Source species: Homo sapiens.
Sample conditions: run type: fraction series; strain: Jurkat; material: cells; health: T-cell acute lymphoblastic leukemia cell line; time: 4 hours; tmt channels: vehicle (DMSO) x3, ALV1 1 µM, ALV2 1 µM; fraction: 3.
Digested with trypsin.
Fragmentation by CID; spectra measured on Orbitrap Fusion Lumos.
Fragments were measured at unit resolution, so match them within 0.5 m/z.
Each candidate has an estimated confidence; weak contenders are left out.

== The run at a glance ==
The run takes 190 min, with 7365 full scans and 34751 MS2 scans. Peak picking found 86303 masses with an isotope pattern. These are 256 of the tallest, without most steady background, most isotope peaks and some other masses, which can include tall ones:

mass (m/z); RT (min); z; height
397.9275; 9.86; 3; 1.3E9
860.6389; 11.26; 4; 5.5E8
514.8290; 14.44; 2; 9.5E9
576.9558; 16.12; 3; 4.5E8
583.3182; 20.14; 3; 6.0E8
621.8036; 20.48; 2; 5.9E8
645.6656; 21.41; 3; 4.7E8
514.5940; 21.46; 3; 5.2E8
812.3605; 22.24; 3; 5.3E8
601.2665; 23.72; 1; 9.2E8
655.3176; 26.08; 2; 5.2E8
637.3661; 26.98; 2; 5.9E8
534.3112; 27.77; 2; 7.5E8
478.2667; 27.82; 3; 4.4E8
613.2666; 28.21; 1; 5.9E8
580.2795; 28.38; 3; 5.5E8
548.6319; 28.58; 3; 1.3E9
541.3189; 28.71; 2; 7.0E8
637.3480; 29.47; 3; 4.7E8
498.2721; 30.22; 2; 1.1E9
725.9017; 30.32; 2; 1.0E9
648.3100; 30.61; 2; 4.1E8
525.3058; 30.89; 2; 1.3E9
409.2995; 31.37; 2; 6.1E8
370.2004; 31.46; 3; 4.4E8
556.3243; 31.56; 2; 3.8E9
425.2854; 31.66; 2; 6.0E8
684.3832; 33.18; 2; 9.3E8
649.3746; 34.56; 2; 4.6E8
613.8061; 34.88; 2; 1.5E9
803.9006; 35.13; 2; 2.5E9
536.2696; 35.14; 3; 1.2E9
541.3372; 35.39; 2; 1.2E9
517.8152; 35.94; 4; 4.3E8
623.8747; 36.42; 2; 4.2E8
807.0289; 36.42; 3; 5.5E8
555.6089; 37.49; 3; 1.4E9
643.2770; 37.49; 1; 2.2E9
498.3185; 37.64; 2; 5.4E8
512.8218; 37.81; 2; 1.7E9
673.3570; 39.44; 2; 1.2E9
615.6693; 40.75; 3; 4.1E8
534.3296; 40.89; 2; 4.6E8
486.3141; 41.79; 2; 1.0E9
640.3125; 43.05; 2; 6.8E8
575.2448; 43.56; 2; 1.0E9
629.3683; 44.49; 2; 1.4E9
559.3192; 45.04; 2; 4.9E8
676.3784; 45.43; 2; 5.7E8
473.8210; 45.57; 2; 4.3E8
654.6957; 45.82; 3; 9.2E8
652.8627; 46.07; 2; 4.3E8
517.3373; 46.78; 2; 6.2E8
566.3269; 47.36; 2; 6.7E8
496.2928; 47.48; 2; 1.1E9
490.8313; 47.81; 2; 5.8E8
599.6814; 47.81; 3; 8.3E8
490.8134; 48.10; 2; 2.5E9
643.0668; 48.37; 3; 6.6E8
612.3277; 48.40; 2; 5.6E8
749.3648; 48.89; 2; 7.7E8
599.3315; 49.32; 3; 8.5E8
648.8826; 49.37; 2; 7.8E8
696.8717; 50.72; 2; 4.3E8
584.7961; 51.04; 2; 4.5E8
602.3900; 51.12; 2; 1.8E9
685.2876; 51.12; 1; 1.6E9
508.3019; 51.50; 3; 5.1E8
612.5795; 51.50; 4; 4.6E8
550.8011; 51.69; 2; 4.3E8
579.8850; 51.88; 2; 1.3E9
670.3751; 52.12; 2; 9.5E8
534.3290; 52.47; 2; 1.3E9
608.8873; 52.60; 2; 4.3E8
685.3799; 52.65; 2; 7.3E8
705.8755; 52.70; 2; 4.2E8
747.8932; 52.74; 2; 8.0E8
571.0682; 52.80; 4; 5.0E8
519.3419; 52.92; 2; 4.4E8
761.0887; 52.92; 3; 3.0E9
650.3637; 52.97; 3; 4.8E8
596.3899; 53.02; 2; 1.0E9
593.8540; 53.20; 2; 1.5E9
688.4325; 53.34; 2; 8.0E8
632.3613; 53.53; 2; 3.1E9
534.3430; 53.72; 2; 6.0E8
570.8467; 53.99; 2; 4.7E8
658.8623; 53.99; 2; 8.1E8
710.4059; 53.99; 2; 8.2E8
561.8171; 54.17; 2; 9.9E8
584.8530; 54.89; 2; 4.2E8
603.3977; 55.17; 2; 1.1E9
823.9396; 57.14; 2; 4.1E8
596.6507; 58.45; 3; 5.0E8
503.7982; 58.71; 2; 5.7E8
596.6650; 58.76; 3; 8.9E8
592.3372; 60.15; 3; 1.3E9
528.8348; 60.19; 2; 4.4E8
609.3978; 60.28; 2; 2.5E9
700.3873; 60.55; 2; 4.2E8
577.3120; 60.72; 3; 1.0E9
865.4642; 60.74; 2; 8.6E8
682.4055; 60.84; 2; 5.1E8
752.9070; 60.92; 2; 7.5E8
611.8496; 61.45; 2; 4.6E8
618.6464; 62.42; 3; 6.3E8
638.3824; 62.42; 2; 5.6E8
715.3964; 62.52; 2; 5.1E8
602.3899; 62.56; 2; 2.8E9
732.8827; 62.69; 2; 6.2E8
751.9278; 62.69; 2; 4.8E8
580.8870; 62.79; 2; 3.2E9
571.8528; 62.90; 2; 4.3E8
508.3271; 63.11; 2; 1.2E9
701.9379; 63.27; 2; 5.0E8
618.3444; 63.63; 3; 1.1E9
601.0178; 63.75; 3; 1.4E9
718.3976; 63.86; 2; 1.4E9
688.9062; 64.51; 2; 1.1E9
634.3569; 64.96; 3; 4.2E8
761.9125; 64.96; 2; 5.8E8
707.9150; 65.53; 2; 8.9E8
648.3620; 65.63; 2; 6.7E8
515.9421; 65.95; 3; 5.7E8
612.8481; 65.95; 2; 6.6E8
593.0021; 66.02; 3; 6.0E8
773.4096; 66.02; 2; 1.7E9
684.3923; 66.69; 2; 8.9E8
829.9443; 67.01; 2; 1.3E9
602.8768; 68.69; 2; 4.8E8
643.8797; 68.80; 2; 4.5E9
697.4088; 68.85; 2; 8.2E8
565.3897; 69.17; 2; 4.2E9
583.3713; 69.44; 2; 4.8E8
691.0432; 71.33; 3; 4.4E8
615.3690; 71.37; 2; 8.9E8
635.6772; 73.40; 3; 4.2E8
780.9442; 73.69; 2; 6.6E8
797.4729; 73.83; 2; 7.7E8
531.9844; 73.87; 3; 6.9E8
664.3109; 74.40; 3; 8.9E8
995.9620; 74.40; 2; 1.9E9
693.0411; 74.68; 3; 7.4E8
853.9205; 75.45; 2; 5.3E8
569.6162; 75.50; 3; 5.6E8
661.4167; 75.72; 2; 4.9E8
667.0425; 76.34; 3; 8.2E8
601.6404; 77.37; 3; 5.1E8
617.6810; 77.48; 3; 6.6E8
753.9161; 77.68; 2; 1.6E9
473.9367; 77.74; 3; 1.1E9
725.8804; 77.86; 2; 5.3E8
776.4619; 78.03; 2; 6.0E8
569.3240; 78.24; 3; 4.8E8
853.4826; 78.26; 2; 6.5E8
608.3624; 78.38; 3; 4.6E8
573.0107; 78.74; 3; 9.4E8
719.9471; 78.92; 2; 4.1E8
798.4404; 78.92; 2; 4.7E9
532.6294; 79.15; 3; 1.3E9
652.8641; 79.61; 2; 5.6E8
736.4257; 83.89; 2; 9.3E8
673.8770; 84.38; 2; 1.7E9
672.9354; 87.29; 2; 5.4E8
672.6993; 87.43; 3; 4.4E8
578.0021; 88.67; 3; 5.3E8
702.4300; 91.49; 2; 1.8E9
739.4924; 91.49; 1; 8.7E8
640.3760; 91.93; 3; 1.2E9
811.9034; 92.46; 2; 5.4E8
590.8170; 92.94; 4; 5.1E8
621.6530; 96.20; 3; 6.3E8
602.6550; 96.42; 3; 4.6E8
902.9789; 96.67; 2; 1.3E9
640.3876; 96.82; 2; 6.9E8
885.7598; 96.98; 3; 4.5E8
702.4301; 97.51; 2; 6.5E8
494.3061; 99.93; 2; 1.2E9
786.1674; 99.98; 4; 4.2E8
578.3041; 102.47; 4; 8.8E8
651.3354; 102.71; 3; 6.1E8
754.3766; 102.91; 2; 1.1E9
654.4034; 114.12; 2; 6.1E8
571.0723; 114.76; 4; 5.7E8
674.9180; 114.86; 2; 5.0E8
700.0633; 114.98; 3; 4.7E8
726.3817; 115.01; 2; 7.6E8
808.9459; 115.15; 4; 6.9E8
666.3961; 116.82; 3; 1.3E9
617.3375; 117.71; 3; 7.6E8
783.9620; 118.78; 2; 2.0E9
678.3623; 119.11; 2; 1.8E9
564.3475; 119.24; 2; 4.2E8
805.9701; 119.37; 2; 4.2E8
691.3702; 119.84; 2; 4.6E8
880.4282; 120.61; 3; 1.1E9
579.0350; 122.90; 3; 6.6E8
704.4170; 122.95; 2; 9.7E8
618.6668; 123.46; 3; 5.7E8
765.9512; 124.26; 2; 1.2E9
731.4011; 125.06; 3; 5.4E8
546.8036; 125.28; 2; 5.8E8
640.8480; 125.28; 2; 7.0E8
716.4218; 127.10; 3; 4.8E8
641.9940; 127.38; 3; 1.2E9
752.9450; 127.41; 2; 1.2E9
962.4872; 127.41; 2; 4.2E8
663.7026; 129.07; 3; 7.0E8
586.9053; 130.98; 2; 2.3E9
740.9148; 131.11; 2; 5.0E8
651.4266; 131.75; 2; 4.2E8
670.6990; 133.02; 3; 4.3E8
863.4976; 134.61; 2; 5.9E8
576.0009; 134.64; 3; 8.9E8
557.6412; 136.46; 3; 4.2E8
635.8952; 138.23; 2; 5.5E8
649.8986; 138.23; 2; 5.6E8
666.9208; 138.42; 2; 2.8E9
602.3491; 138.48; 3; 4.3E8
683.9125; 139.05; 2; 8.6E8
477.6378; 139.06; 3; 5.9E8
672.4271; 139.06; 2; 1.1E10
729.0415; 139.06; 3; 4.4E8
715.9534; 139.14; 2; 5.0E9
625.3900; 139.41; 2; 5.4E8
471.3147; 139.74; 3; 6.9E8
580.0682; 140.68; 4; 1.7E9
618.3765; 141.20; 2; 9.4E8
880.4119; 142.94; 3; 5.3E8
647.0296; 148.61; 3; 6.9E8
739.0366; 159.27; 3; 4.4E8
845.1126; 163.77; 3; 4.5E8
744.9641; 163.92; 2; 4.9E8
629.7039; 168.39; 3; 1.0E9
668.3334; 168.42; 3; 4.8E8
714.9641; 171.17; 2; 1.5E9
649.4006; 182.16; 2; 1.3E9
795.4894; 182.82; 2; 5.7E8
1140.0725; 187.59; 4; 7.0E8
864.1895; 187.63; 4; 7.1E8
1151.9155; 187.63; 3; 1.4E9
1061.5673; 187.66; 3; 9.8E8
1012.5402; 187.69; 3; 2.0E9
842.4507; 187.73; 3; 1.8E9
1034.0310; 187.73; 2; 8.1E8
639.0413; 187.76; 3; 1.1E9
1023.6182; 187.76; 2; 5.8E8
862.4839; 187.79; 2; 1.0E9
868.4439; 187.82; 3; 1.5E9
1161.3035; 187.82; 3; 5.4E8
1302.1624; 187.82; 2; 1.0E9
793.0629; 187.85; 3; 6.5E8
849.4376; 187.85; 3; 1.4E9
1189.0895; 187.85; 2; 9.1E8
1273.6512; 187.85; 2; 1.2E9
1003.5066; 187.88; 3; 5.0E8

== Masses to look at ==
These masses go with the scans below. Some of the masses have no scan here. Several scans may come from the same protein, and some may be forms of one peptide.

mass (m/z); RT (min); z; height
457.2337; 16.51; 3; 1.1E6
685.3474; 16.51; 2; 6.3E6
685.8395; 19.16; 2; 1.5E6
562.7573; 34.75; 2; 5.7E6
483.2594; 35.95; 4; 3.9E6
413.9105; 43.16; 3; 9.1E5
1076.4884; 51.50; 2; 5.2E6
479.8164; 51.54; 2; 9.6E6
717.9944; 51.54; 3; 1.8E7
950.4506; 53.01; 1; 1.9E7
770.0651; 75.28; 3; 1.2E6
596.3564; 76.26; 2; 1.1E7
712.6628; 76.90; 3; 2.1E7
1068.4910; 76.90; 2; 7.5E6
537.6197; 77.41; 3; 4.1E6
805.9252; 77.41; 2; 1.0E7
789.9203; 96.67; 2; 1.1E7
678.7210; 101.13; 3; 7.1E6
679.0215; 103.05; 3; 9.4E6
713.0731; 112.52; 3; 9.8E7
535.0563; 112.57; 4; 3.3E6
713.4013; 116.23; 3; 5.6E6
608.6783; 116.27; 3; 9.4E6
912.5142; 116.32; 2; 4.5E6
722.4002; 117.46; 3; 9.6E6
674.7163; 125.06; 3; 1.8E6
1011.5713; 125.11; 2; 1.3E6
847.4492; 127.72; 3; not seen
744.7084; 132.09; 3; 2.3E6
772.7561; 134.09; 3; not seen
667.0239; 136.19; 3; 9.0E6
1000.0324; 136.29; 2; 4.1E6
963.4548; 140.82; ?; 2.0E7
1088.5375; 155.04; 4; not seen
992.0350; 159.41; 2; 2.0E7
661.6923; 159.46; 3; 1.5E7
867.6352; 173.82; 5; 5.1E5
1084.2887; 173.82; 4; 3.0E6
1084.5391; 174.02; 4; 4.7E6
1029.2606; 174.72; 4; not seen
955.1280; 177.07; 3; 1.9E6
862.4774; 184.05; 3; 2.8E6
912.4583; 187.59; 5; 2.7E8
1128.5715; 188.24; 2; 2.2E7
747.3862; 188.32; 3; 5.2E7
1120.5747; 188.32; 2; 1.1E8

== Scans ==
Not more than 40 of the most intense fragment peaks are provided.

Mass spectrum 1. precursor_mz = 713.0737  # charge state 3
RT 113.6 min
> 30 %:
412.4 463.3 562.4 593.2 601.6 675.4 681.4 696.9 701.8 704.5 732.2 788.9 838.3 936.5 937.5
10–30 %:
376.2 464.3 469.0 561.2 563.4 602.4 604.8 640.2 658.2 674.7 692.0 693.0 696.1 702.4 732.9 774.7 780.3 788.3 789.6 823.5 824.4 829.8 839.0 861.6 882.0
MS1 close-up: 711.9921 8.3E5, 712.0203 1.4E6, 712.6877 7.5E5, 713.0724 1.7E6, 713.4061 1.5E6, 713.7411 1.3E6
Matched peaks: 838.3 b13²⁺, 601.6 y9²⁺, 463.3 y2, 562.4 y3, 936.5 b6, 732.2 b11²⁺, 675.4 y4, 412.4 b5²⁺, 789.6 y5, 563.4 y3 isotope, 469.0 b6²⁺, 464.3 y2 isotope, 658.2 y10²⁺, 788.3 b12²⁺, 882.0 b14²⁺, 376.2 y1, 823.5 b5
Best match: (tmt)-DIHLDLPSNNNLVSK(tmt) - secure, 99%

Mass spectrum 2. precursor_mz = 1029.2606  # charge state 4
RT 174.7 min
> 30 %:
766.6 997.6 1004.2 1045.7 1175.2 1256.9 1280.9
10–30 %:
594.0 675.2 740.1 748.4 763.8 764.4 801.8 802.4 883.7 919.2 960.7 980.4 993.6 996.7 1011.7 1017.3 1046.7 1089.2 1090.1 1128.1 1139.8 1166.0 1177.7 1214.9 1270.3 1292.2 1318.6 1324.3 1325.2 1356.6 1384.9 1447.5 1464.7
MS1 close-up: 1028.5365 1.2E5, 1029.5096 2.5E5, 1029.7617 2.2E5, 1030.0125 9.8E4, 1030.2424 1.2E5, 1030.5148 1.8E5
Matched peaks: 1045.7 y17²⁺, 766.6 b12²⁺, 1004.2 b17-H2O²⁺, 1256.9 y21²⁺, 1175.2 y20²⁺, 1139.8 y19²⁺, 1089.2 y18²⁺, 1017.3 y16²⁺, 919.2 b15²⁺, 1292.2 y22²⁺, 1384.9 y24²⁺
Best match: (tmt)-TLSMENIQSLNAAYATSGPMYLSDHENVGSETPK(tmt) - probable, 90%

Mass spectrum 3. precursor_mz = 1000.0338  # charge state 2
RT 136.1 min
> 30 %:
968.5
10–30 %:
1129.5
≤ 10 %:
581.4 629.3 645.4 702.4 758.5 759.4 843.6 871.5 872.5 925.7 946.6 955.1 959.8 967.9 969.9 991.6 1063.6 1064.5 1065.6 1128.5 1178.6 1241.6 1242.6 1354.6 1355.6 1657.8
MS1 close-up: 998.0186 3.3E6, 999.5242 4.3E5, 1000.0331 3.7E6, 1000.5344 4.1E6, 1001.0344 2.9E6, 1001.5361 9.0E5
Matched peaks: 968.5 b7, 871.5 b6 or y7, 758.5 b5, 759.4 b5 isotope, 645.4 y5, 1354.6 b10, 629.3 b4
Best match: (tmt)-LNTAEIPC(cam)PEPIM(ox)LR - probable, 90%

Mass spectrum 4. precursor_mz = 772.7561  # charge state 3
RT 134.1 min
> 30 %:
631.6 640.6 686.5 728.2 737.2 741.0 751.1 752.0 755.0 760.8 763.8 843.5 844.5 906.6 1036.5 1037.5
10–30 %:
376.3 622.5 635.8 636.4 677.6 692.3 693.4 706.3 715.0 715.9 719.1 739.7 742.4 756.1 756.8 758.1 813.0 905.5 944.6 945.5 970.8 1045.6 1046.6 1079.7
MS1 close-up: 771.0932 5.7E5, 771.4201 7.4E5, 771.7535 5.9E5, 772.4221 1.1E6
Matched peaks: 843.5 y5, 640.6 y9²⁺, 1036.5 b7, 844.5 y5 isotope, 737.2 b11²⁺, 906.6 b14²⁺, 686.5 b10²⁺, 692.3 b4, 905.5 b6, 944.6 y6, 1045.6 y7, 635.8 b9²⁺, 706.3 y10²⁺, 376.3 y1, 970.8 b15²⁺
Best match: (tmt)-SFLDNVMPHTTPELQK(tmt) via the M+1 peak - secure, 98%

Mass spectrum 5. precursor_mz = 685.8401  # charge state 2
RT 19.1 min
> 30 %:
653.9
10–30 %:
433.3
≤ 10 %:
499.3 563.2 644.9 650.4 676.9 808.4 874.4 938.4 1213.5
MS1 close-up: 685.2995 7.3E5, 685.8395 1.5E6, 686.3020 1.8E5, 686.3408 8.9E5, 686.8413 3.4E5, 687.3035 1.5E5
Matched peaks: 433.3 y2, 938.4 b6, 808.4 y5, 563.2 b3, 676.9 precursor-H2O²⁺
Best match: (tmt)-AM(ox)DEMN(deam)GK(tmt) - uncertain, 55%

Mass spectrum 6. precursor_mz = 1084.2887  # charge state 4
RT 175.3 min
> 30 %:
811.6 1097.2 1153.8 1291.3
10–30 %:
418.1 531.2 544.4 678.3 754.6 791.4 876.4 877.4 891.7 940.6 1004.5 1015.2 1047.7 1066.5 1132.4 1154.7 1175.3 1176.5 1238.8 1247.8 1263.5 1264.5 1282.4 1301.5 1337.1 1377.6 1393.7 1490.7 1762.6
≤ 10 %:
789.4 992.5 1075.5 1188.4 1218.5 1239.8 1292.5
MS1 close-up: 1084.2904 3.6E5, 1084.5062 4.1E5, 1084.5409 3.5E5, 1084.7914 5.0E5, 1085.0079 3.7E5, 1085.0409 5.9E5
Matched peaks: 1153.8 b18²⁺, 1097.2 b17²⁺, 811.6 y6, 1291.3 b21²⁺, 1377.6 y25²⁺, 544.4 y3, 940.6 y7, 1762.6 b31²⁺, 754.6 y5, 1282.4 b21-H2O²⁺, 1238.8 b20-H2O²⁺, 1015.2 y19²⁺, 791.4 b12²⁺, 1247.8 b20²⁺, 1047.7 b16²⁺
Best match: (tmt)-YDVDLSLTTQDTEHDMVISTSPSGGSEADIEGPLPAK(tmt) - probable, 90%

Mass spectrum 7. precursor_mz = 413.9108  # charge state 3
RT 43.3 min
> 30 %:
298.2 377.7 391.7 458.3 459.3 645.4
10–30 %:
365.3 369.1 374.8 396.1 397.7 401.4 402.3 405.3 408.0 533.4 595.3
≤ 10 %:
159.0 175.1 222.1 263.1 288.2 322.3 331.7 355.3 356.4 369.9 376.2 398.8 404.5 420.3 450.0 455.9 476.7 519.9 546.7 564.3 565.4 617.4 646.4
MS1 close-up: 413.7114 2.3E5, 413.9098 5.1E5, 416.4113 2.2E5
Matched peaks: 458.3 y4, 298.2 y5²⁺, 391.7 b5²⁺ or y6²⁺, 645.4 b4, 595.3 y5, 401.4 y3, 408.0 precursor-H2O³⁺, 533.4 b8²⁺, 476.7 b7²⁺, 420.3 b6²⁺, 159.0 imm. W, 288.2 y2, 175.1 y1, 646.4 b4 isotope
Best match: (tmt)-SAAWHGILR - secure, 99%

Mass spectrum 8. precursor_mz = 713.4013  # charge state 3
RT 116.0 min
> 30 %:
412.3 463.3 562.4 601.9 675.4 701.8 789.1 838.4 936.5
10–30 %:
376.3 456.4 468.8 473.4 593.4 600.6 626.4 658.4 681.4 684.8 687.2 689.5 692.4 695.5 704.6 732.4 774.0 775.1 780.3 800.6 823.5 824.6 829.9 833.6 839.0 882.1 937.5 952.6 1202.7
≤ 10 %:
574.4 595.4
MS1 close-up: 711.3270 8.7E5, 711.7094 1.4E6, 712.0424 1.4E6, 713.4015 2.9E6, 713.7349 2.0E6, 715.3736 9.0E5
Compared with scan 1, the neutral mass is about 0.98 Da heavier. The peaks in common include that scan's b11²⁺, b13²⁺, b14²⁺, y1, y2, y3, y4 and y9²⁺.
Matched peaks: 789.1 b12²⁺, 601.9 y9²⁺, 463.3 y2, 936.5 b6, 562.4 y3, 838.4 b13²⁺, 675.4 y4, 412.3 b5²⁺, 732.4 b11²⁺, 468.8 b6²⁺, 376.3 y1, 823.5 b5, 1202.7 y9, 882.1 b14²⁺, 937.5 b6 isotope, 829.9 b13-NH3²⁺ or b13-H2O²⁺, 658.4 y10²⁺ or y4-NH3, 595.4 b3
Best match: (tmt)-DIHLDLPSNNN(deam)LVSK(tmt) - probable, 85%; alternatively (tmt)-DIHLDLPSNN(deam)NLVSK(tmt) - outside chance, 5%; alternatively (tmt)-DIHLDLPSN(deam)NNLVSK(tmt) - outside chance, 5%
The peaks do not settle the modification site.

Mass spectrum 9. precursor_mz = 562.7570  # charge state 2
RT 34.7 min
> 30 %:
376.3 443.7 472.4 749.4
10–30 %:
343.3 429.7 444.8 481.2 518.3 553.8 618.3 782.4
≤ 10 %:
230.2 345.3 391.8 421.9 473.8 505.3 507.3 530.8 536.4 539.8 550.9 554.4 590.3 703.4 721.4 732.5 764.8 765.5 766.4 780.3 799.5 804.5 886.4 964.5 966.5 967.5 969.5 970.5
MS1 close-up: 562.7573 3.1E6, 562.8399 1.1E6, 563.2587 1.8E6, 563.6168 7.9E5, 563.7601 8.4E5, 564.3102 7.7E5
Matched peaks: 749.4 b4, 472.4 b6²⁺, 443.7 b5²⁺, 376.3 y3, 553.8 precursor-H2O²⁺, 618.3 b3, 507.3 y4, 505.3 b2, 886.4 b5, 721.4 a4, 345.3 b1, 780.3 y6, 590.3 a3
Best match: (tmt)-DC(cam)IMHGY - secure, 99%

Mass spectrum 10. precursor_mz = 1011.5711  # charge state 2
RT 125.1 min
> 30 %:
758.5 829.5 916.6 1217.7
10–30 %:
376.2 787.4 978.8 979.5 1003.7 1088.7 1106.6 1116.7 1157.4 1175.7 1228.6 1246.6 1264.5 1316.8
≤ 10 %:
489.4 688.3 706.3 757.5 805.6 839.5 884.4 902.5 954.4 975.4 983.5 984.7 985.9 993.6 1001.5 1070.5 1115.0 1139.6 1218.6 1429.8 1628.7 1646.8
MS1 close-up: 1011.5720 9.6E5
Matched peaks: 758.5 y5, 1217.7 y10, 829.5 y6, 916.6 y7, 1003.7 y8, 1246.6 b13-H2O, 1316.8 y11, 1264.5 b13, 1116.7 y9, 787.4 b8-H2O, 1088.7 b11-H2O, 1106.6 b11, 1175.7 b12-H2O, 376.2 y1, 1646.8 b17, 489.4 y2, 1001.5 b10-H2O, 805.6 b8, 1429.8 y12, 688.3 b7-H2O, 706.3 b7, 1218.6 y10 isotope
Best match: YEAAGTLVTLSSAPTAIK(tmt) - secure, 99%

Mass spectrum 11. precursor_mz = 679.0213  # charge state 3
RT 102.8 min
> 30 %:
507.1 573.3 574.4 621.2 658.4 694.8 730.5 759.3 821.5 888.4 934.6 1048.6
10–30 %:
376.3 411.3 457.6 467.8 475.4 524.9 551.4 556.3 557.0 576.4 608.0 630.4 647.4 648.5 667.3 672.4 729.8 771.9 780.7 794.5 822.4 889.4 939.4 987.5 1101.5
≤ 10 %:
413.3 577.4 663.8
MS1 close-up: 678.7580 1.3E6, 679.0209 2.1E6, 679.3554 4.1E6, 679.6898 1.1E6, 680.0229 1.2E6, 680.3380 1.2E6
Matched peaks: 821.5 b5, 888.4 y7, 658.4 b4, 759.3 y6, 574.4 b8²⁺, 573.3 y4, 934.6 b6, 1048.6 b7, 467.8 b6²⁺, 987.5 y8, 1101.5 y9, 822.4 b5 isotope, 411.3 b5²⁺, 672.4 y5, 889.4 y7 isotope, 551.4 y9²⁺, 524.9 b7²⁺, 608.0 y10²⁺, 413.3 y3
Best match: (tmt)-VESIYLNVESVC(cam)THR - secure, 99%

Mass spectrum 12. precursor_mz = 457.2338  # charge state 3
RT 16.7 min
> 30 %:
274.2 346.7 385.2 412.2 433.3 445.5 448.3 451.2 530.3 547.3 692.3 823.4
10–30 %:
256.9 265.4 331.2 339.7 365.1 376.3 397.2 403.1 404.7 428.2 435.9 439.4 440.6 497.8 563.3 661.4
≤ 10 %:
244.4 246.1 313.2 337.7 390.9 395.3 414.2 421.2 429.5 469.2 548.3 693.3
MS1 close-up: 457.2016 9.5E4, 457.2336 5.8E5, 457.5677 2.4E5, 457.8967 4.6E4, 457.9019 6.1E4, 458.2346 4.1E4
Matched peaks: 692.3 b4, 451.2 precursor-H2O³⁺, 433.3 y2, 412.2 b5²⁺, 346.7 b4²⁺, 547.3 y3, 274.2 y3²⁺, 448.3 b2, 823.4 b5, 339.7 y4²⁺, 661.4 y4-NH3, 497.8 b7²⁺, 376.3 y1, 563.3 b3, 403.1 b5-H2O²⁺, 404.7 y5²⁺, 469.2 b6²⁺, 548.3 y3 isotope, 337.7 b4-H2O²⁺, 693.3 b4 isotope, 395.3 y5-H2O²⁺
Best match: (tmt)-AM(ox)DEMNGK(tmt) - secure, 99%

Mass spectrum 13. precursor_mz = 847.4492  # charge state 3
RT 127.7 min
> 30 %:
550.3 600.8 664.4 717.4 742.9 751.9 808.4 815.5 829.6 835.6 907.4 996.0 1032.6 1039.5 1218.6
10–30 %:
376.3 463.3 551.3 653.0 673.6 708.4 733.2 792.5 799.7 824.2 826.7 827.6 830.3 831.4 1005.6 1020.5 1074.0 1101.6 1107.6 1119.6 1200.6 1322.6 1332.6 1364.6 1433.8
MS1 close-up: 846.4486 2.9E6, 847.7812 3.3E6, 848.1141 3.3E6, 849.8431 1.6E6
Matched peaks: 717.4 b4 or b11²⁺, 907.4 y6, 1039.5 b17²⁺, 1032.6 b7, 808.4 b13-H2O²⁺, 996.0 b16²⁺, 1218.6 b9, 550.3 y3, 751.9 b12-H2O²⁺, 600.8 b9-H2O²⁺, 664.4 y4, 463.3 y2, 1020.5 y7, 1107.6 y8, 376.3 y1, 1332.6 b10, 1200.6 b9-H2O, 1119.6 b8, 708.4 b11-H2O²⁺, 792.5 y5, 653.0 y10-H2O²⁺, 1433.8 b11, 1101.6 b8-H2O, 1322.6 y10, 1074.0 b18-H2O²⁺
Best match: (tmt)-WTTVDSISVNTSLDQNSSK(tmt) - secure, 99%

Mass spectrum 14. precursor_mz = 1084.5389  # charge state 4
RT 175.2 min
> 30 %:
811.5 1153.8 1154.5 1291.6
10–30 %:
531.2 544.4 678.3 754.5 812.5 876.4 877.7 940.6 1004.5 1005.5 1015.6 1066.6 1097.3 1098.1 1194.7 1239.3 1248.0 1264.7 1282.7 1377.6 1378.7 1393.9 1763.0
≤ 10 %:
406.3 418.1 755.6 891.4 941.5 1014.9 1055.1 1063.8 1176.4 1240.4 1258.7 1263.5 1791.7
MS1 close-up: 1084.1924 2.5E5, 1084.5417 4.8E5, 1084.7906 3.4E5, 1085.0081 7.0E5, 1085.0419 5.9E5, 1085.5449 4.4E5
Matched peaks: 1153.8 b18²⁺, 1291.6 b21²⁺, 811.5 y6, 754.5 y5, 1097.3 b17²⁺, 940.6 y7, 544.4 y3, 1248.0 b20²⁺, 1377.6 y25²⁺, 812.5 y6 isotope, 877.7 y16²⁺, 941.5 y7 isotope, 755.6 y5 isotope, 1014.9 y19²⁺, 406.3 y6²⁺
Best match: (tmt)-YDVDLSLTTQDTEHDMVISTSPSGGSEADIEGPLPAK(tmt) via the M+1 peak - favoured, 80%; alternatively (tmt)-YDVDLSLTTQ(deam)DTEHDMVISTSPSGGSEADIEGPLPAK(tmt) - outside chance, 5%
A deamidated peptide is hard to tell from a heavier isotope of the unmodified one.

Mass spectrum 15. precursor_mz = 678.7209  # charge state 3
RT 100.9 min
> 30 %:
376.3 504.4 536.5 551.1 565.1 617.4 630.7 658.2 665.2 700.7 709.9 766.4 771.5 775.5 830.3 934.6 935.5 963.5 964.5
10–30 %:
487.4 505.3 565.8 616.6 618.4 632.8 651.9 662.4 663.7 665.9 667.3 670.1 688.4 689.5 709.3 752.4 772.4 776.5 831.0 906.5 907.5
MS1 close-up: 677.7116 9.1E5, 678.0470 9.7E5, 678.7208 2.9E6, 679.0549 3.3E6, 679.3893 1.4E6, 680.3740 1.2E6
Matched peaks: 565.1 b8²⁺, 766.4 b12²⁺, 630.7 b9²⁺, 504.4 y2, 617.4 y3, 830.3 b13²⁺, 934.6 b6, 963.5 y7, 536.5 b7²⁺, 551.1 y8²⁺, 775.5 y5, 771.5 b5, 376.3 y1, 688.4 y4, 618.4 y3 isotope, 505.3 y2 isotope, 906.5 y6, 689.5 y4 isotope, 709.3 b11²⁺, 632.8 y9²⁺
Best match: (tmt)-TEVVIYHGMSALQK(tmt) - secure, 99%

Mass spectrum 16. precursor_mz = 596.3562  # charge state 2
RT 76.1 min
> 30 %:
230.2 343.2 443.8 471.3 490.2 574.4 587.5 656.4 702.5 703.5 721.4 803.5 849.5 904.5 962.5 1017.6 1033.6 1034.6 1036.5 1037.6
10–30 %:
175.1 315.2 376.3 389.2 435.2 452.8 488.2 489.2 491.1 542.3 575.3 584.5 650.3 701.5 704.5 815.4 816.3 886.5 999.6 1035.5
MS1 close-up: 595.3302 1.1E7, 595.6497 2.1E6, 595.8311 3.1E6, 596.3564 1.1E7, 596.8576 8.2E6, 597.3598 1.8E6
Matched peaks: 587.5 precursor-H2O²⁺, 849.5 y7, 904.5 b6, 803.5 b5, 1017.6 b7, 656.4 b4, 343.2 b1, 721.4 y6, 471.3 b2, 886.5 b6-H2O, 542.3 b3, 999.6 b7-H2O, 315.2 a1, 650.3 y5, 389.2 y3, 175.1 y1
Best match: (tmt)-LQANFTIR - secure, 99%

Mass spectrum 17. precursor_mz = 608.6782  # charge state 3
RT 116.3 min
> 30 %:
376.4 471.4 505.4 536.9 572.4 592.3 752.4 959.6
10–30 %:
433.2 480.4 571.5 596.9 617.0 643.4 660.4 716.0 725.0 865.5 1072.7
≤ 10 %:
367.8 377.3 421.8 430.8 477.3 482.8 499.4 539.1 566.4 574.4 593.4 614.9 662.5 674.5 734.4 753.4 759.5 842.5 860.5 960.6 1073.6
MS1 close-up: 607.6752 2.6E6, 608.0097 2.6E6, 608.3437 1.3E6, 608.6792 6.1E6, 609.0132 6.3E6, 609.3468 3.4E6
Matched peaks: 536.9 b8²⁺, 471.4 b7-H2O²⁺, 376.4 y1, 752.4 y4, 592.3 y3, 959.6 b7, 505.4 y2, 480.4 b7²⁺, 716.0 b11-H2O²⁺, 725.0 b11²⁺, 1072.7 b8, 433.2 y5²⁺, 617.0 b9²⁺, 660.4 b10²⁺, 865.5 y5, 860.5 b6, 421.8 b6-H2O²⁺, 842.5 b6-H2O, 482.8 y6²⁺, 960.6 b7 isotope, 734.4 y4-H2O, 759.5 b5, 753.4 y4 isotope, 593.4 y3 isotope, 1073.6 b8 isotope, 377.3 y1 isotope, 430.8 b6²⁺, 574.4 y3-H2O
Best match: (tmt)-ITN(deam)SLTVLC(cam)SEK(tmt) - probable, 90%

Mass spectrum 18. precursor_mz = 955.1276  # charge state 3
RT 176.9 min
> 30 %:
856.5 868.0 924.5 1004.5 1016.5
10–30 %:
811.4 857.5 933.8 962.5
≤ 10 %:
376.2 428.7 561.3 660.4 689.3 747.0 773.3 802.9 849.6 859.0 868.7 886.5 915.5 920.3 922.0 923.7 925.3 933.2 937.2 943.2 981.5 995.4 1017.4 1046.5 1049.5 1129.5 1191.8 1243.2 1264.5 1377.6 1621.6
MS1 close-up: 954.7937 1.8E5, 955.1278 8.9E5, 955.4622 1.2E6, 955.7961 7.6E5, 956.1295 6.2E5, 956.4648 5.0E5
Matched peaks: 856.5 y8, 868.0 b13²⁺, 924.5 b14²⁺, 1016.5 y9, 1004.5 b15²⁺, 811.4 b12²⁺, 962.5 b6, 857.5 y8 isotope, 689.3 b4, 1129.5 y10, 1243.2 b20-H2O²⁺, 859.0 b13-H2O²⁺, 428.7 y8²⁺, 1017.4 y9 isotope, 1264.5 b9, 1377.6 b10, 915.5 b14-H2O²⁺, 1621.6 b12, 1049.5 b7, 995.4 b15-H2O²⁺, 747.0 b11²⁺
Best match: (tmt)-SEDQC(cam)ISSQLDELLC(cam)PPTTVEGR - secure, 99%

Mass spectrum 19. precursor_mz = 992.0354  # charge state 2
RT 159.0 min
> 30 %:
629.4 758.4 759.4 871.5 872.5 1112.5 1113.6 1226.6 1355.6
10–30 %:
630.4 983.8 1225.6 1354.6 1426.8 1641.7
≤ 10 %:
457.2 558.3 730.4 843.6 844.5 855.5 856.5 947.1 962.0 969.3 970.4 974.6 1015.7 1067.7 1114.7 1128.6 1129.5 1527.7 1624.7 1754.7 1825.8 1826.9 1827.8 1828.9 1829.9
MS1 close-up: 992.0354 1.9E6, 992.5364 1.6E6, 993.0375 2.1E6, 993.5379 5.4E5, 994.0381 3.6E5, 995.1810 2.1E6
Matched peaks: 758.4 y6 or b5, 871.5 b6, 1112.5 y9, 629.4 y5 or b4, 983.8 precursor-NH3²⁺, 1225.6 y10 or b9, 1354.6 y11 or b10, 855.5 y7, 1128.6 b8, 457.2 b2, 558.3 b3, 730.4 a5, 843.6 a6
Best match: (tmt)-LNTAEIPC(cam)PEPIMLR - secure, 99%

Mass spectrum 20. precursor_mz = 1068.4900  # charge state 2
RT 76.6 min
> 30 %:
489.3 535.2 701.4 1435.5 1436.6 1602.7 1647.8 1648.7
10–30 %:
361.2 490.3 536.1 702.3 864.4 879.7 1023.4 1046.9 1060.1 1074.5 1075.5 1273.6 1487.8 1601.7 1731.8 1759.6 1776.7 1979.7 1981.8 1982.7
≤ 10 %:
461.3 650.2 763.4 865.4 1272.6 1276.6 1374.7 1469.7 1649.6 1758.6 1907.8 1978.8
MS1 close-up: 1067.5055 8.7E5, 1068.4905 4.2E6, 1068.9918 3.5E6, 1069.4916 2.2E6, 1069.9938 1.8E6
Matched peaks: 701.4 b4, 489.3 b2, 535.2 y4, 1435.5 y12, 1647.8 y14, 702.3 b4 isotope, 1601.7 b12, 361.2 b1, 490.3 b2 isotope, 1074.5 y9, 864.4 y7, 536.1 y4 isotope, 763.4 y6, 1469.7 b11-NH3, 650.2 y5, 1272.6 b9, 461.3 a2
Best match: (tmt)-MQPDC(cam)SNPLTLDEC(cam)AR - secure, 99%

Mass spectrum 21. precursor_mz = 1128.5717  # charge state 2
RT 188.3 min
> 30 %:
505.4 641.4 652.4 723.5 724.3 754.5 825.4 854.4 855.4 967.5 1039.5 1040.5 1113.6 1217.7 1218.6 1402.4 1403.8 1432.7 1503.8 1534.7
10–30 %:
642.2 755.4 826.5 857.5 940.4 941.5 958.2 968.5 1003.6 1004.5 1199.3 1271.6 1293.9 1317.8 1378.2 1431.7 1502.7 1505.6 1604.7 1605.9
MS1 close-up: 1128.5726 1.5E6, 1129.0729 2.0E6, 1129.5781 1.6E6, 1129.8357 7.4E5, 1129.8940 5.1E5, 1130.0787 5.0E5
Matched peaks: 641.4 b6, 854.4 y5, 1039.5 b10, 723.5 y4, 754.5 b7, 967.5 y6, 1217.7 y8, 652.4 y3, 825.4 b8, 505.4 y2, 968.5 y6 isotope, 1605.9 b15 isotope, 1604.7 b15, 940.4 b9, 826.5 b8 isotope, 1431.7 y10, 958.2 y15²⁺, 1271.6 b12-H2O, 1502.7 y11
Best match: (ac)-ADLEAVLADVSYLMAM(ox)EK(tmt) - secure, 99%

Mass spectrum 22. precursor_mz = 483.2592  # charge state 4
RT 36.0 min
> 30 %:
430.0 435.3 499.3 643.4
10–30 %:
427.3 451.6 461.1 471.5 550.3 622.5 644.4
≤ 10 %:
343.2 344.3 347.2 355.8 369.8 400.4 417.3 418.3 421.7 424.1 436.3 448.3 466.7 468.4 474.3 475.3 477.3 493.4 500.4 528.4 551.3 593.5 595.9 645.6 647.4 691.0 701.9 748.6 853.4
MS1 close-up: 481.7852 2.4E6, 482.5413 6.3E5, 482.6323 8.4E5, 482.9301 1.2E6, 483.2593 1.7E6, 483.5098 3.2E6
Matched peaks: 435.3 y3, 499.3 b11³⁺, 622.5 b9²⁺, 461.1 b10³⁺, 550.3 y4, 691.0 b10²⁺, 436.3 y3 isotope, 748.6 b11²⁺, 343.2 b1, 551.3 y4 isotope
Best match: (tmt)-LAQDPYRLGHDPYR - uncertain, 60%

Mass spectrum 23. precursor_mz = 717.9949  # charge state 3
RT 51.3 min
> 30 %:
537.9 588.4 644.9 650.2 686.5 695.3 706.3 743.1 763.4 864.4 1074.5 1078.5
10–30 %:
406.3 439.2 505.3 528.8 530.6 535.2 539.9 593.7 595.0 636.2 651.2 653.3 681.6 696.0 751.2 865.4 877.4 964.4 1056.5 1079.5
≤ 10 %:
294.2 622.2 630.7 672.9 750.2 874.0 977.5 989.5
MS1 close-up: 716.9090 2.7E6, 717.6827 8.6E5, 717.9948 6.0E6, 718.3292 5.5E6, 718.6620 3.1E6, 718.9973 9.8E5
Against scan 20, this peptide measures about 16.00 Da heavier. The peaks in common include that scan's y4, y5, y6, y7 and y9. Shifted by that mass: scan 20's b2 to 505.3.
Matched peaks: 743.1 b11-H2O²⁺, 650.2 y5, 1078.5 b7, 537.9 y9²⁺, 864.4 y7, 686.5 b10-H2O²⁺, 763.4 y6, 695.3 b10²⁺, 1074.5 y9, 588.4 b8²⁺, 644.9 b9²⁺, 539.9 b7²⁺, 505.3 b2, 528.8 y9-H2O²⁺, 535.2 y4, 439.2 b5²⁺, 595.0 y10²⁺, 877.4 b5, 865.4 y7 isotope, 1056.5 y9-H2O, 406.3 y3, 1079.5 b7 isotope, 651.2 y5 isotope, 964.4 b6, 977.5 y8, 874.0 b13²⁺, 989.5 b15²⁺
Best match: (tmt)-M(ox)QPDC(cam)SNPLTLDEC(cam)AR - secure, 99%

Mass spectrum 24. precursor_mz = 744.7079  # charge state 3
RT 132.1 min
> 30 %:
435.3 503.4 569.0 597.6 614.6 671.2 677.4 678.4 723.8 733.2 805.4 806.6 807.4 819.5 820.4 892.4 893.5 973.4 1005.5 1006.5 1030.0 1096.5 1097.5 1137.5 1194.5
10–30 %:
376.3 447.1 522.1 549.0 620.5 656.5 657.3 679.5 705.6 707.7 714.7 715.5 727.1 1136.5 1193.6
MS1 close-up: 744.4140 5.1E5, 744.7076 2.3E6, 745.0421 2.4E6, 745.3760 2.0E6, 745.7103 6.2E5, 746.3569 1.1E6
Matched peaks: 671.2 b10²⁺, 677.4 y6, 1005.5 b7, 892.4 y8, 973.4 b16²⁺, 614.6 y11²⁺, 1006.5 b7 isotope, 597.6 b9²⁺, 893.5 y8 isotope, 1096.5 y10, 819.5 b5, 435.3 y3, 805.4 y7, 714.7 b11²⁺, 549.0 y10²⁺, 707.7 y13²⁺, 656.5 b4, 1136.5 b8, 1193.6 b9, 620.5 y5, 705.6 b11-H2O²⁺
Best match: (tmt)-LQQGYN(deam)AMGFSQGGQFLR - uncertain, 50%; alternatively (tmt)-LQQ(deam)GYNAMGFSQGGQFLR - outside chance, 20%; alternatively (tmt)-LQ(deam)QGYNAMGFSQGGQFLR - outside chance, 20%
The peaks do not settle the modification site.

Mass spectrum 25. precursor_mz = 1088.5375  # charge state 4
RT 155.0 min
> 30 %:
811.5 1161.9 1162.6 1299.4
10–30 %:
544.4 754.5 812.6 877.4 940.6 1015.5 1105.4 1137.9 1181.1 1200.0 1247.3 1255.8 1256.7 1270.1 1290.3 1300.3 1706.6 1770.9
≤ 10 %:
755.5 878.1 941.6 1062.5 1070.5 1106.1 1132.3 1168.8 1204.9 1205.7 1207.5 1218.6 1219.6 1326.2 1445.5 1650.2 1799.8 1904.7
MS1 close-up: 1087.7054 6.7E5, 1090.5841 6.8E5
Matched peaks: 1161.9 b18²⁺, 1299.4 b21²⁺, 811.5 y6, 754.5 y5, 544.4 y3, 1255.8 b20²⁺, 940.6 y7, 1290.3 b21-H2O²⁺, 1015.5 y19²⁺, 1105.4 b17²⁺, 812.6 y6 isotope, 1106.1 y30³⁺, 1168.8 y9, 941.6 y7 isotope, 755.5 y5 isotope
Best match: (tmt)-YDVDLSLTTQDTEHDM(ox)VISTSPSGGSEADIEGPLPAK(tmt) via the M+1 peak - favoured, 80%; alternatively (tmt)-YDVDLSLTTQ(deam)DTEHDM(ox)VISTSPSGGSEADIEGPLPAK(tmt) - outside chance, 5%
A deamidated peptide is hard to tell from a heavier isotope of the unmodified one.

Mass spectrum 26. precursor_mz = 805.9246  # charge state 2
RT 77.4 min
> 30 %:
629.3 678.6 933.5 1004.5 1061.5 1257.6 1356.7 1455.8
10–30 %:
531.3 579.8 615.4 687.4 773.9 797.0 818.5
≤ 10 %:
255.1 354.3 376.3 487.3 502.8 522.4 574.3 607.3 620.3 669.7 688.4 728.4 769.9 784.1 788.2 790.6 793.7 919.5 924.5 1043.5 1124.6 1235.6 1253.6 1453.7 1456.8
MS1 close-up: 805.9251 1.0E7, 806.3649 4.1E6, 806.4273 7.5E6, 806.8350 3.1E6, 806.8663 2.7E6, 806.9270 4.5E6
Matched peaks: 1455.8 b12, 1061.5 b8, 933.5 b6, 1356.7 b11, 678.6 y7, 1004.5 b7, 1257.6 b10, 797.0 precursor-H2O²⁺, 687.4 b4, 818.5 b5, 255.1 y2, 1043.5 b8-H2O, 354.3 y3, 607.3 y6, 1456.8 b12 isotope, 924.5 y9, 487.3 b2, 574.3 b3, 1253.6 y12, 1124.6 y11, 1235.6 y12-H2O, 688.4 b4 isotope, 790.6 a5
Best match: (tmt)-QESIMDAGPVVVH - secure, 99%

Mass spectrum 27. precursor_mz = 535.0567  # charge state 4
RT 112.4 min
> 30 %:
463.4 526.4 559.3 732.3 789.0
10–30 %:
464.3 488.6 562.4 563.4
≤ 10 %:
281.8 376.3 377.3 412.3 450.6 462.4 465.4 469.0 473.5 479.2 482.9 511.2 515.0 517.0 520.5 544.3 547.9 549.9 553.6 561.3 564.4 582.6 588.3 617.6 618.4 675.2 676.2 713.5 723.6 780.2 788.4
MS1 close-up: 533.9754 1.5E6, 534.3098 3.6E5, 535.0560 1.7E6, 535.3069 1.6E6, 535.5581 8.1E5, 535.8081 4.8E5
Same neutral mass as scan 1, at another charge. Recurring here: that scan's b6²⁺, b11²⁺, b12²⁺, y1, y2 and y3.
Matched peaks: 463.4 y2, 732.3 b11²⁺, 562.4 y3, 464.3 y2 isotope, 563.4 y3 isotope, 517.0 b7²⁺, 376.3 y1, 788.4 b12²⁺, 281.8 y3²⁺, 469.0 b6²⁺, 377.3 y1 isotope
Best match: (tmt)-DIHLDLPSNNNLVSK(tmt) - secure, 99%

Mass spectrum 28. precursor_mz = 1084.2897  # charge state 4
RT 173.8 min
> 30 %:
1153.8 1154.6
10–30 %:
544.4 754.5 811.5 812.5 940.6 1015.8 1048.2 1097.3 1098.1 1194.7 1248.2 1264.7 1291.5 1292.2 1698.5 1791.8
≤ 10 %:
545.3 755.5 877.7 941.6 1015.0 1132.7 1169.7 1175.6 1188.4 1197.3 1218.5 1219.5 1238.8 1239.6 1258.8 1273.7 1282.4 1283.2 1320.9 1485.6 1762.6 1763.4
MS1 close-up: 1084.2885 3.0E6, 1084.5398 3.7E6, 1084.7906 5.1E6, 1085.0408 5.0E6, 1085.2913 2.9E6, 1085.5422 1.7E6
The same precursor as scan 6. The peaks in common include scan 6's b18²⁺, b21²⁺, b31²⁺, y3, y5, y6, y7 and y19²⁺.
Matched peaks: 1153.8 b18²⁺, 811.5 y6, 1291.5 b21²⁺, 1097.3 b17²⁺, 544.4 y3, 754.5 y5, 940.6 y7, 812.5 y6 isotope, 1239.6 y10, 941.6 y7 isotope, 1282.4 b21-H2O²⁺, 1238.8 b20-H2O²⁺, 877.7 y16²⁺, 1762.6 b31²⁺, 755.5 y5 isotope, 1197.3 b19²⁺, 545.3 y3 isotope, 1015.0 y19²⁺, 1485.6 y27²⁺
Best match: (tmt)-YDVDLSLTTQDTEHDMVISTSPSGGSEADIEGPLPAK(tmt) - probable, 90%

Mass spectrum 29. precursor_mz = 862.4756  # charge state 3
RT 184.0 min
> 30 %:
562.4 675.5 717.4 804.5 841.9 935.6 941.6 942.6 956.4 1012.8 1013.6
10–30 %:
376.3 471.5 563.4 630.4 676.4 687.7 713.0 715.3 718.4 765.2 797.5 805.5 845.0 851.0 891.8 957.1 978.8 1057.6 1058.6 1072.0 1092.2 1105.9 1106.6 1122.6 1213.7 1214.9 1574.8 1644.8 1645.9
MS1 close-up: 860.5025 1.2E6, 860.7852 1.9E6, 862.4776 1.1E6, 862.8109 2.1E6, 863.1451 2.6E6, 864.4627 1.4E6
Matched peaks: 1012.8 b17²⁺, 956.4 b16²⁺, 675.5 y3, 941.6 y5, 804.5 y4, 562.4 y2, 717.4 b4, 805.5 y4 isotope, 1105.9 b18²⁺, 891.8 b15²⁺, 687.7 b11²⁺, 471.5 y5²⁺, 676.4 y3 isotope, 376.3 y1, 718.4 b4 isotope, 563.4 y2 isotope, 1057.6 b8, 978.8 y16²⁺, 797.5 b5-NH3, 1058.6 b8 isotope, 1644.8 b14, 765.2 y11²⁺, 630.4 b3, 1072.0 y17²⁺
Best match: (tmt)-LTWSPGSVTNTSLAHELWK(tmt) - secure, 99%

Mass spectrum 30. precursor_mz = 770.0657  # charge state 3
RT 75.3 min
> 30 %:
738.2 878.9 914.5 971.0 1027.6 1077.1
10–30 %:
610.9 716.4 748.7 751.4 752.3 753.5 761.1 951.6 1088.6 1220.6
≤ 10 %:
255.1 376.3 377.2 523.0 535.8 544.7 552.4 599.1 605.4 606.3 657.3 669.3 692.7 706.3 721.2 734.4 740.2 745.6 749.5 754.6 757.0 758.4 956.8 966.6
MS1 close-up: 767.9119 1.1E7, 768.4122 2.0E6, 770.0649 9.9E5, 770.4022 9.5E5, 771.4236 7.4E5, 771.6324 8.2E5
Matched peaks: 971.0 b17²⁺, 1027.6 b18²⁺, 1077.1 b19²⁺, 914.5 b16²⁺, 878.9 b15²⁺, 1088.6 b8, 610.9 y12²⁺, 1220.6 y12, 751.4 b5, 951.6 b7, 657.3 b10²⁺, 606.3 y18³⁺, 692.7 b11²⁺, 376.3 b5²⁺, 255.1 y2, 552.4 y5, 734.4 b5-NH3, 757.0 b13²⁺, 544.7 b8²⁺
Best match: (tmt)-YVSGDVTHPQAGAEDALIVH - secure, 99%

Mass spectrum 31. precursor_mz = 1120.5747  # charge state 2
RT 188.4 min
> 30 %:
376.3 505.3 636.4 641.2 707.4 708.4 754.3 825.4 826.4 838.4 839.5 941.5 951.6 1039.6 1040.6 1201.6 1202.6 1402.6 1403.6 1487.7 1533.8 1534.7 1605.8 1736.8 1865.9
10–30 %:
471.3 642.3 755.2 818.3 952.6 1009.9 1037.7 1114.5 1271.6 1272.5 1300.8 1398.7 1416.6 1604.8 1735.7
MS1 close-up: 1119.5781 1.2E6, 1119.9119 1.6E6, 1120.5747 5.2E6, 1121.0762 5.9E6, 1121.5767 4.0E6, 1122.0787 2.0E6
Relative to scan 21, this peptide measures about 15.99 Da lighter. The peaks in common include that scan's b7, b8, b10, b15 and y2. Moved by the same mass: scan 21's y3 to 636.4, y4 to 707.4, y5 to 838.4, y6 to 951.6, y8 to 1201.6.
Matched peaks: 838.4 y5, 707.4 y4, 1039.6 b10, 505.3 y2, 636.4 y3, 1201.6 y8, 1202.6 y8 isotope, 951.6 y6, 376.3 y1, 1040.6 b10 isotope, 1402.6 b13, 825.4 b8, 839.5 y5 isotope, 1533.8 b14, 754.3 b7, 1735.7 b16, 1114.5 y7, 1271.6 b12-H2O, 1272.5 b12-H2O isotope, 1604.8 b15, 471.3 b4, 952.6 y6 isotope, 1300.8 y9, 1398.7 y10-NH3, 755.2 b7 isotope
Best match: (ac)-ADLEAVLADVSYLMAMEK(tmt) - secure, 99%

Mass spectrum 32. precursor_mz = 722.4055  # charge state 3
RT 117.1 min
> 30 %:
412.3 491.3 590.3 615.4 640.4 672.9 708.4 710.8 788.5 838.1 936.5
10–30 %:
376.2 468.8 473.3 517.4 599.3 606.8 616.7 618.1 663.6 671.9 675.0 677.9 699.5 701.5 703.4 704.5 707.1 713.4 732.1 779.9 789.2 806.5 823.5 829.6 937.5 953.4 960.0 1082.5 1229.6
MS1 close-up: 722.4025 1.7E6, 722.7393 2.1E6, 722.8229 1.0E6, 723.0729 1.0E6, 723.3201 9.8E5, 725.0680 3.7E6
Relative to scan 1, this peptide measures about 28.00 Da heavier. Shared peaks include scan 1's b5, b5²⁺, b6, b6²⁺, b11²⁺, b12²⁺, b13²⁺ and y1. Moved by the same mass, divided by the ion's charge: scan 1's y2 to 491.3, y3 to 590.3, y4 to 703.4, y9²⁺ to 615.4, y10²⁺ to 671.9.
Matched peaks: 615.4 y9²⁺, 788.5 b12²⁺, 936.5 b6, 590.3 y3, 838.1 b13²⁺, 491.3 y2, 708.4 b4, 412.3 b5²⁺, 732.1 b11²⁺, 779.9 b12-NH3²⁺ or b12-H2O²⁺, 468.8 b6²⁺, 675.0 b10²⁺, 823.5 b5, 671.9 y10²⁺, 703.4 y4, 618.1 b9²⁺, 376.2 y1, 606.8 y9-NH3²⁺ or y9-H2O²⁺, 473.3 y2-H2O, 937.5 b6 isotope, 1229.6 y9, 517.4 b7²⁺
Best match: (tmt)-DIHLDLPSNNNLVS(fo)K(tmt) - probable, 90%

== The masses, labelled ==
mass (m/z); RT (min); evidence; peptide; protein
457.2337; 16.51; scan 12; (tmt)-AM(ox)DEMNGK(tmt); HNRNPR
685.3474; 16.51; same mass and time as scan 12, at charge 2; (tmt)-AM(ox)DEMNGK(tmt); HNRNPR
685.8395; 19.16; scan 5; (tmt)-AM(ox)DEMN(deam)GK(tmt) (uncertain); HNRNPR, if the peptide is right
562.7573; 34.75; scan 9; (tmt)-DC(cam)IMHGY; GRK3 (or a close relative)
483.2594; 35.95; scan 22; (tmt)-LAQDPYRLGHDPYR (uncertain); SON, if the peptide is right
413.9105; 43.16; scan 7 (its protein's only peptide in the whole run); (tmt)-SAAWHGILR; NAIF1 (rests on one peptide)
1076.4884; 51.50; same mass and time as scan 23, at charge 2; (tmt)-M(ox)QPDC(cam)SNPLTLDEC(cam)AR; TFIP11
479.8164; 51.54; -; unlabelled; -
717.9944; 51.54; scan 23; (tmt)-M(ox)QPDC(cam)SNPLTLDEC(cam)AR; TFIP11
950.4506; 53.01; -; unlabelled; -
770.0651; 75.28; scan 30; (tmt)-YVSGDVTHPQAGAEDALIVH; CHD1L
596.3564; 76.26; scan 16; (tmt)-LQANFTIR; TRMT1
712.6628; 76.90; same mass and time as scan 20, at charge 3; (tmt)-MQPDC(cam)SNPLTLDEC(cam)AR; TFIP11
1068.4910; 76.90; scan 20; (tmt)-MQPDC(cam)SNPLTLDEC(cam)AR; TFIP11
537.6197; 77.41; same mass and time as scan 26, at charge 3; (tmt)-QESIMDAGPVVVH; PTPN11
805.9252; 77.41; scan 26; (tmt)-QESIMDAGPVVVH; PTPN11
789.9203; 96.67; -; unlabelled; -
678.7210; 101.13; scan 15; (tmt)-TEVVIYHGMSALQK(tmt); CHD1L
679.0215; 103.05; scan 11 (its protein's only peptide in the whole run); (tmt)-VESIYLNVESVC(cam)THR; PFKFB3 (rests on one peptide)
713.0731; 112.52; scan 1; (tmt)-DIHLDLPSNNNLVSK(tmt); SON
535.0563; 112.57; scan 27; (tmt)-DIHLDLPSNNNLVSK(tmt); SON
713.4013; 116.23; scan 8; (tmt)-DIHLDLPSNNN(deam)LVSK(tmt) (site uncertain); SON
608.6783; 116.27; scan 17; (tmt)-ITN(deam)SLTVLC(cam)SEK(tmt); EIF3J
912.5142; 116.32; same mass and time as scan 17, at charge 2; (tmt)-ITN(deam)SLTVLC(cam)SEK(tmt); EIF3J
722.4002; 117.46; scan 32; (tmt)-DIHLDLPSNNNLVS(fo)K(tmt); SON
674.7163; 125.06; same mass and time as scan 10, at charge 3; YEAAGTLVTLSSAPTAIK(tmt); COPB1
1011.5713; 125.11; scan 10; YEAAGTLVTLSSAPTAIK(tmt); COPB1
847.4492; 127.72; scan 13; (tmt)-WTTVDSISVNTSLDQNSSK(tmt); TNRC6A
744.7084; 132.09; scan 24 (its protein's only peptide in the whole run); (tmt)-LQQGYN(deam)AMGFSQGGQFLR (site uncertain); PPT1 (rests on one peptide)
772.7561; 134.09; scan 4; (tmt)-SFLDNVMPHTTPELQK(tmt) via the M+1 peak; TNRC6A
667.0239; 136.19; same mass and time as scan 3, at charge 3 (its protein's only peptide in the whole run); (tmt)-LNTAEIPC(cam)PEPIM(ox)LR; RIOK1 (rests on one peptide)
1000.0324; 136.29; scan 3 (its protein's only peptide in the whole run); (tmt)-LNTAEIPC(cam)PEPIM(ox)LR; RIOK1 (rests on one peptide)
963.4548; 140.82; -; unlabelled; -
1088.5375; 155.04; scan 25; (tmt)-YDVDLSLTTQDTEHDM(ox)VISTSPSGGSEADIEGPLPAK(tmt) via the M+1 peak (uncertain); SON
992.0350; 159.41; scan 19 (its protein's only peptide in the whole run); (tmt)-LNTAEIPC(cam)PEPIMLR; RIOK1 (rests on one peptide)
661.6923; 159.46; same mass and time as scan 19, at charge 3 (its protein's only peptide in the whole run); (tmt)-LNTAEIPC(cam)PEPIMLR; RIOK1 (rests on one peptide)
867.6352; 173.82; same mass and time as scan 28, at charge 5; (tmt)-YDVDLSLTTQDTEHDMVISTSPSGGSEADIEGPLPAK(tmt); SON
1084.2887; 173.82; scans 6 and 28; (tmt)-YDVDLSLTTQDTEHDMVISTSPSGGSEADIEGPLPAK(tmt); SON
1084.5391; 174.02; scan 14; (tmt)-YDVDLSLTTQDTEHDMVISTSPSGGSEADIEGPLPAK(tmt) via the M+1 peak (uncertain); SON
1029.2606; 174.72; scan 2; (tmt)-TLSMENIQSLNAAYATSGPMYLSDHENVGSETPK(tmt); ERC1
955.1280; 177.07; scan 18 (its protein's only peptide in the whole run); (tmt)-SEDQC(cam)ISSQLDELLC(cam)PPTTVEGR; NCOA1 (rests on one peptide)
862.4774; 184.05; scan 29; (tmt)-LTWSPGSVTNTSLAHELWK(tmt); TNRC6A
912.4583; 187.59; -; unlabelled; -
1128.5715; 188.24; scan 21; (ac)-ADLEAVLADVSYLMAM(ox)EK(tmt); GRK3 (or a close relative)
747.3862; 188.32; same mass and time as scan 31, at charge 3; (ac)-ADLEAVLADVSYLMAMEK(tmt); GRK3 (or a close relative)
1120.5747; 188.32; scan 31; (ac)-ADLEAVLADVSYLMAMEK(tmt); GRK3 (or a close relative)

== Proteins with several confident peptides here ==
- Scans 1, 6, 8, 14, 25, 27, 28 and 32: 2 peptides of Protein SON (SON, P18583). These scans cover residues 1626-1677 of its 2426 residues. Scan 22 may belong here too.
- Scans 4, 13 and 29: 3 peptides of Trinucleotide repeat-containing gene 6A protein (TNRC6A, Q8NDV7). These scans cover residues 1485-1500, 1538-1556 and 1701-1719 of its 1962 residues.
- Scans 9, 21 and 31: 2 peptides of G protein-coupled receptor kinase 3 (GRK3, P35626). These scans cover residues 2-19 and 558-564 of its 688 residues. Each could also come from a close relative.
- Scans 15 and 30: 2 peptides of Chromodomain-helicase-DNA-binding protein 1-like (CHD1L, Q86WJ1). These scans cover residues 274-287 and 719-738 of its 897 residues.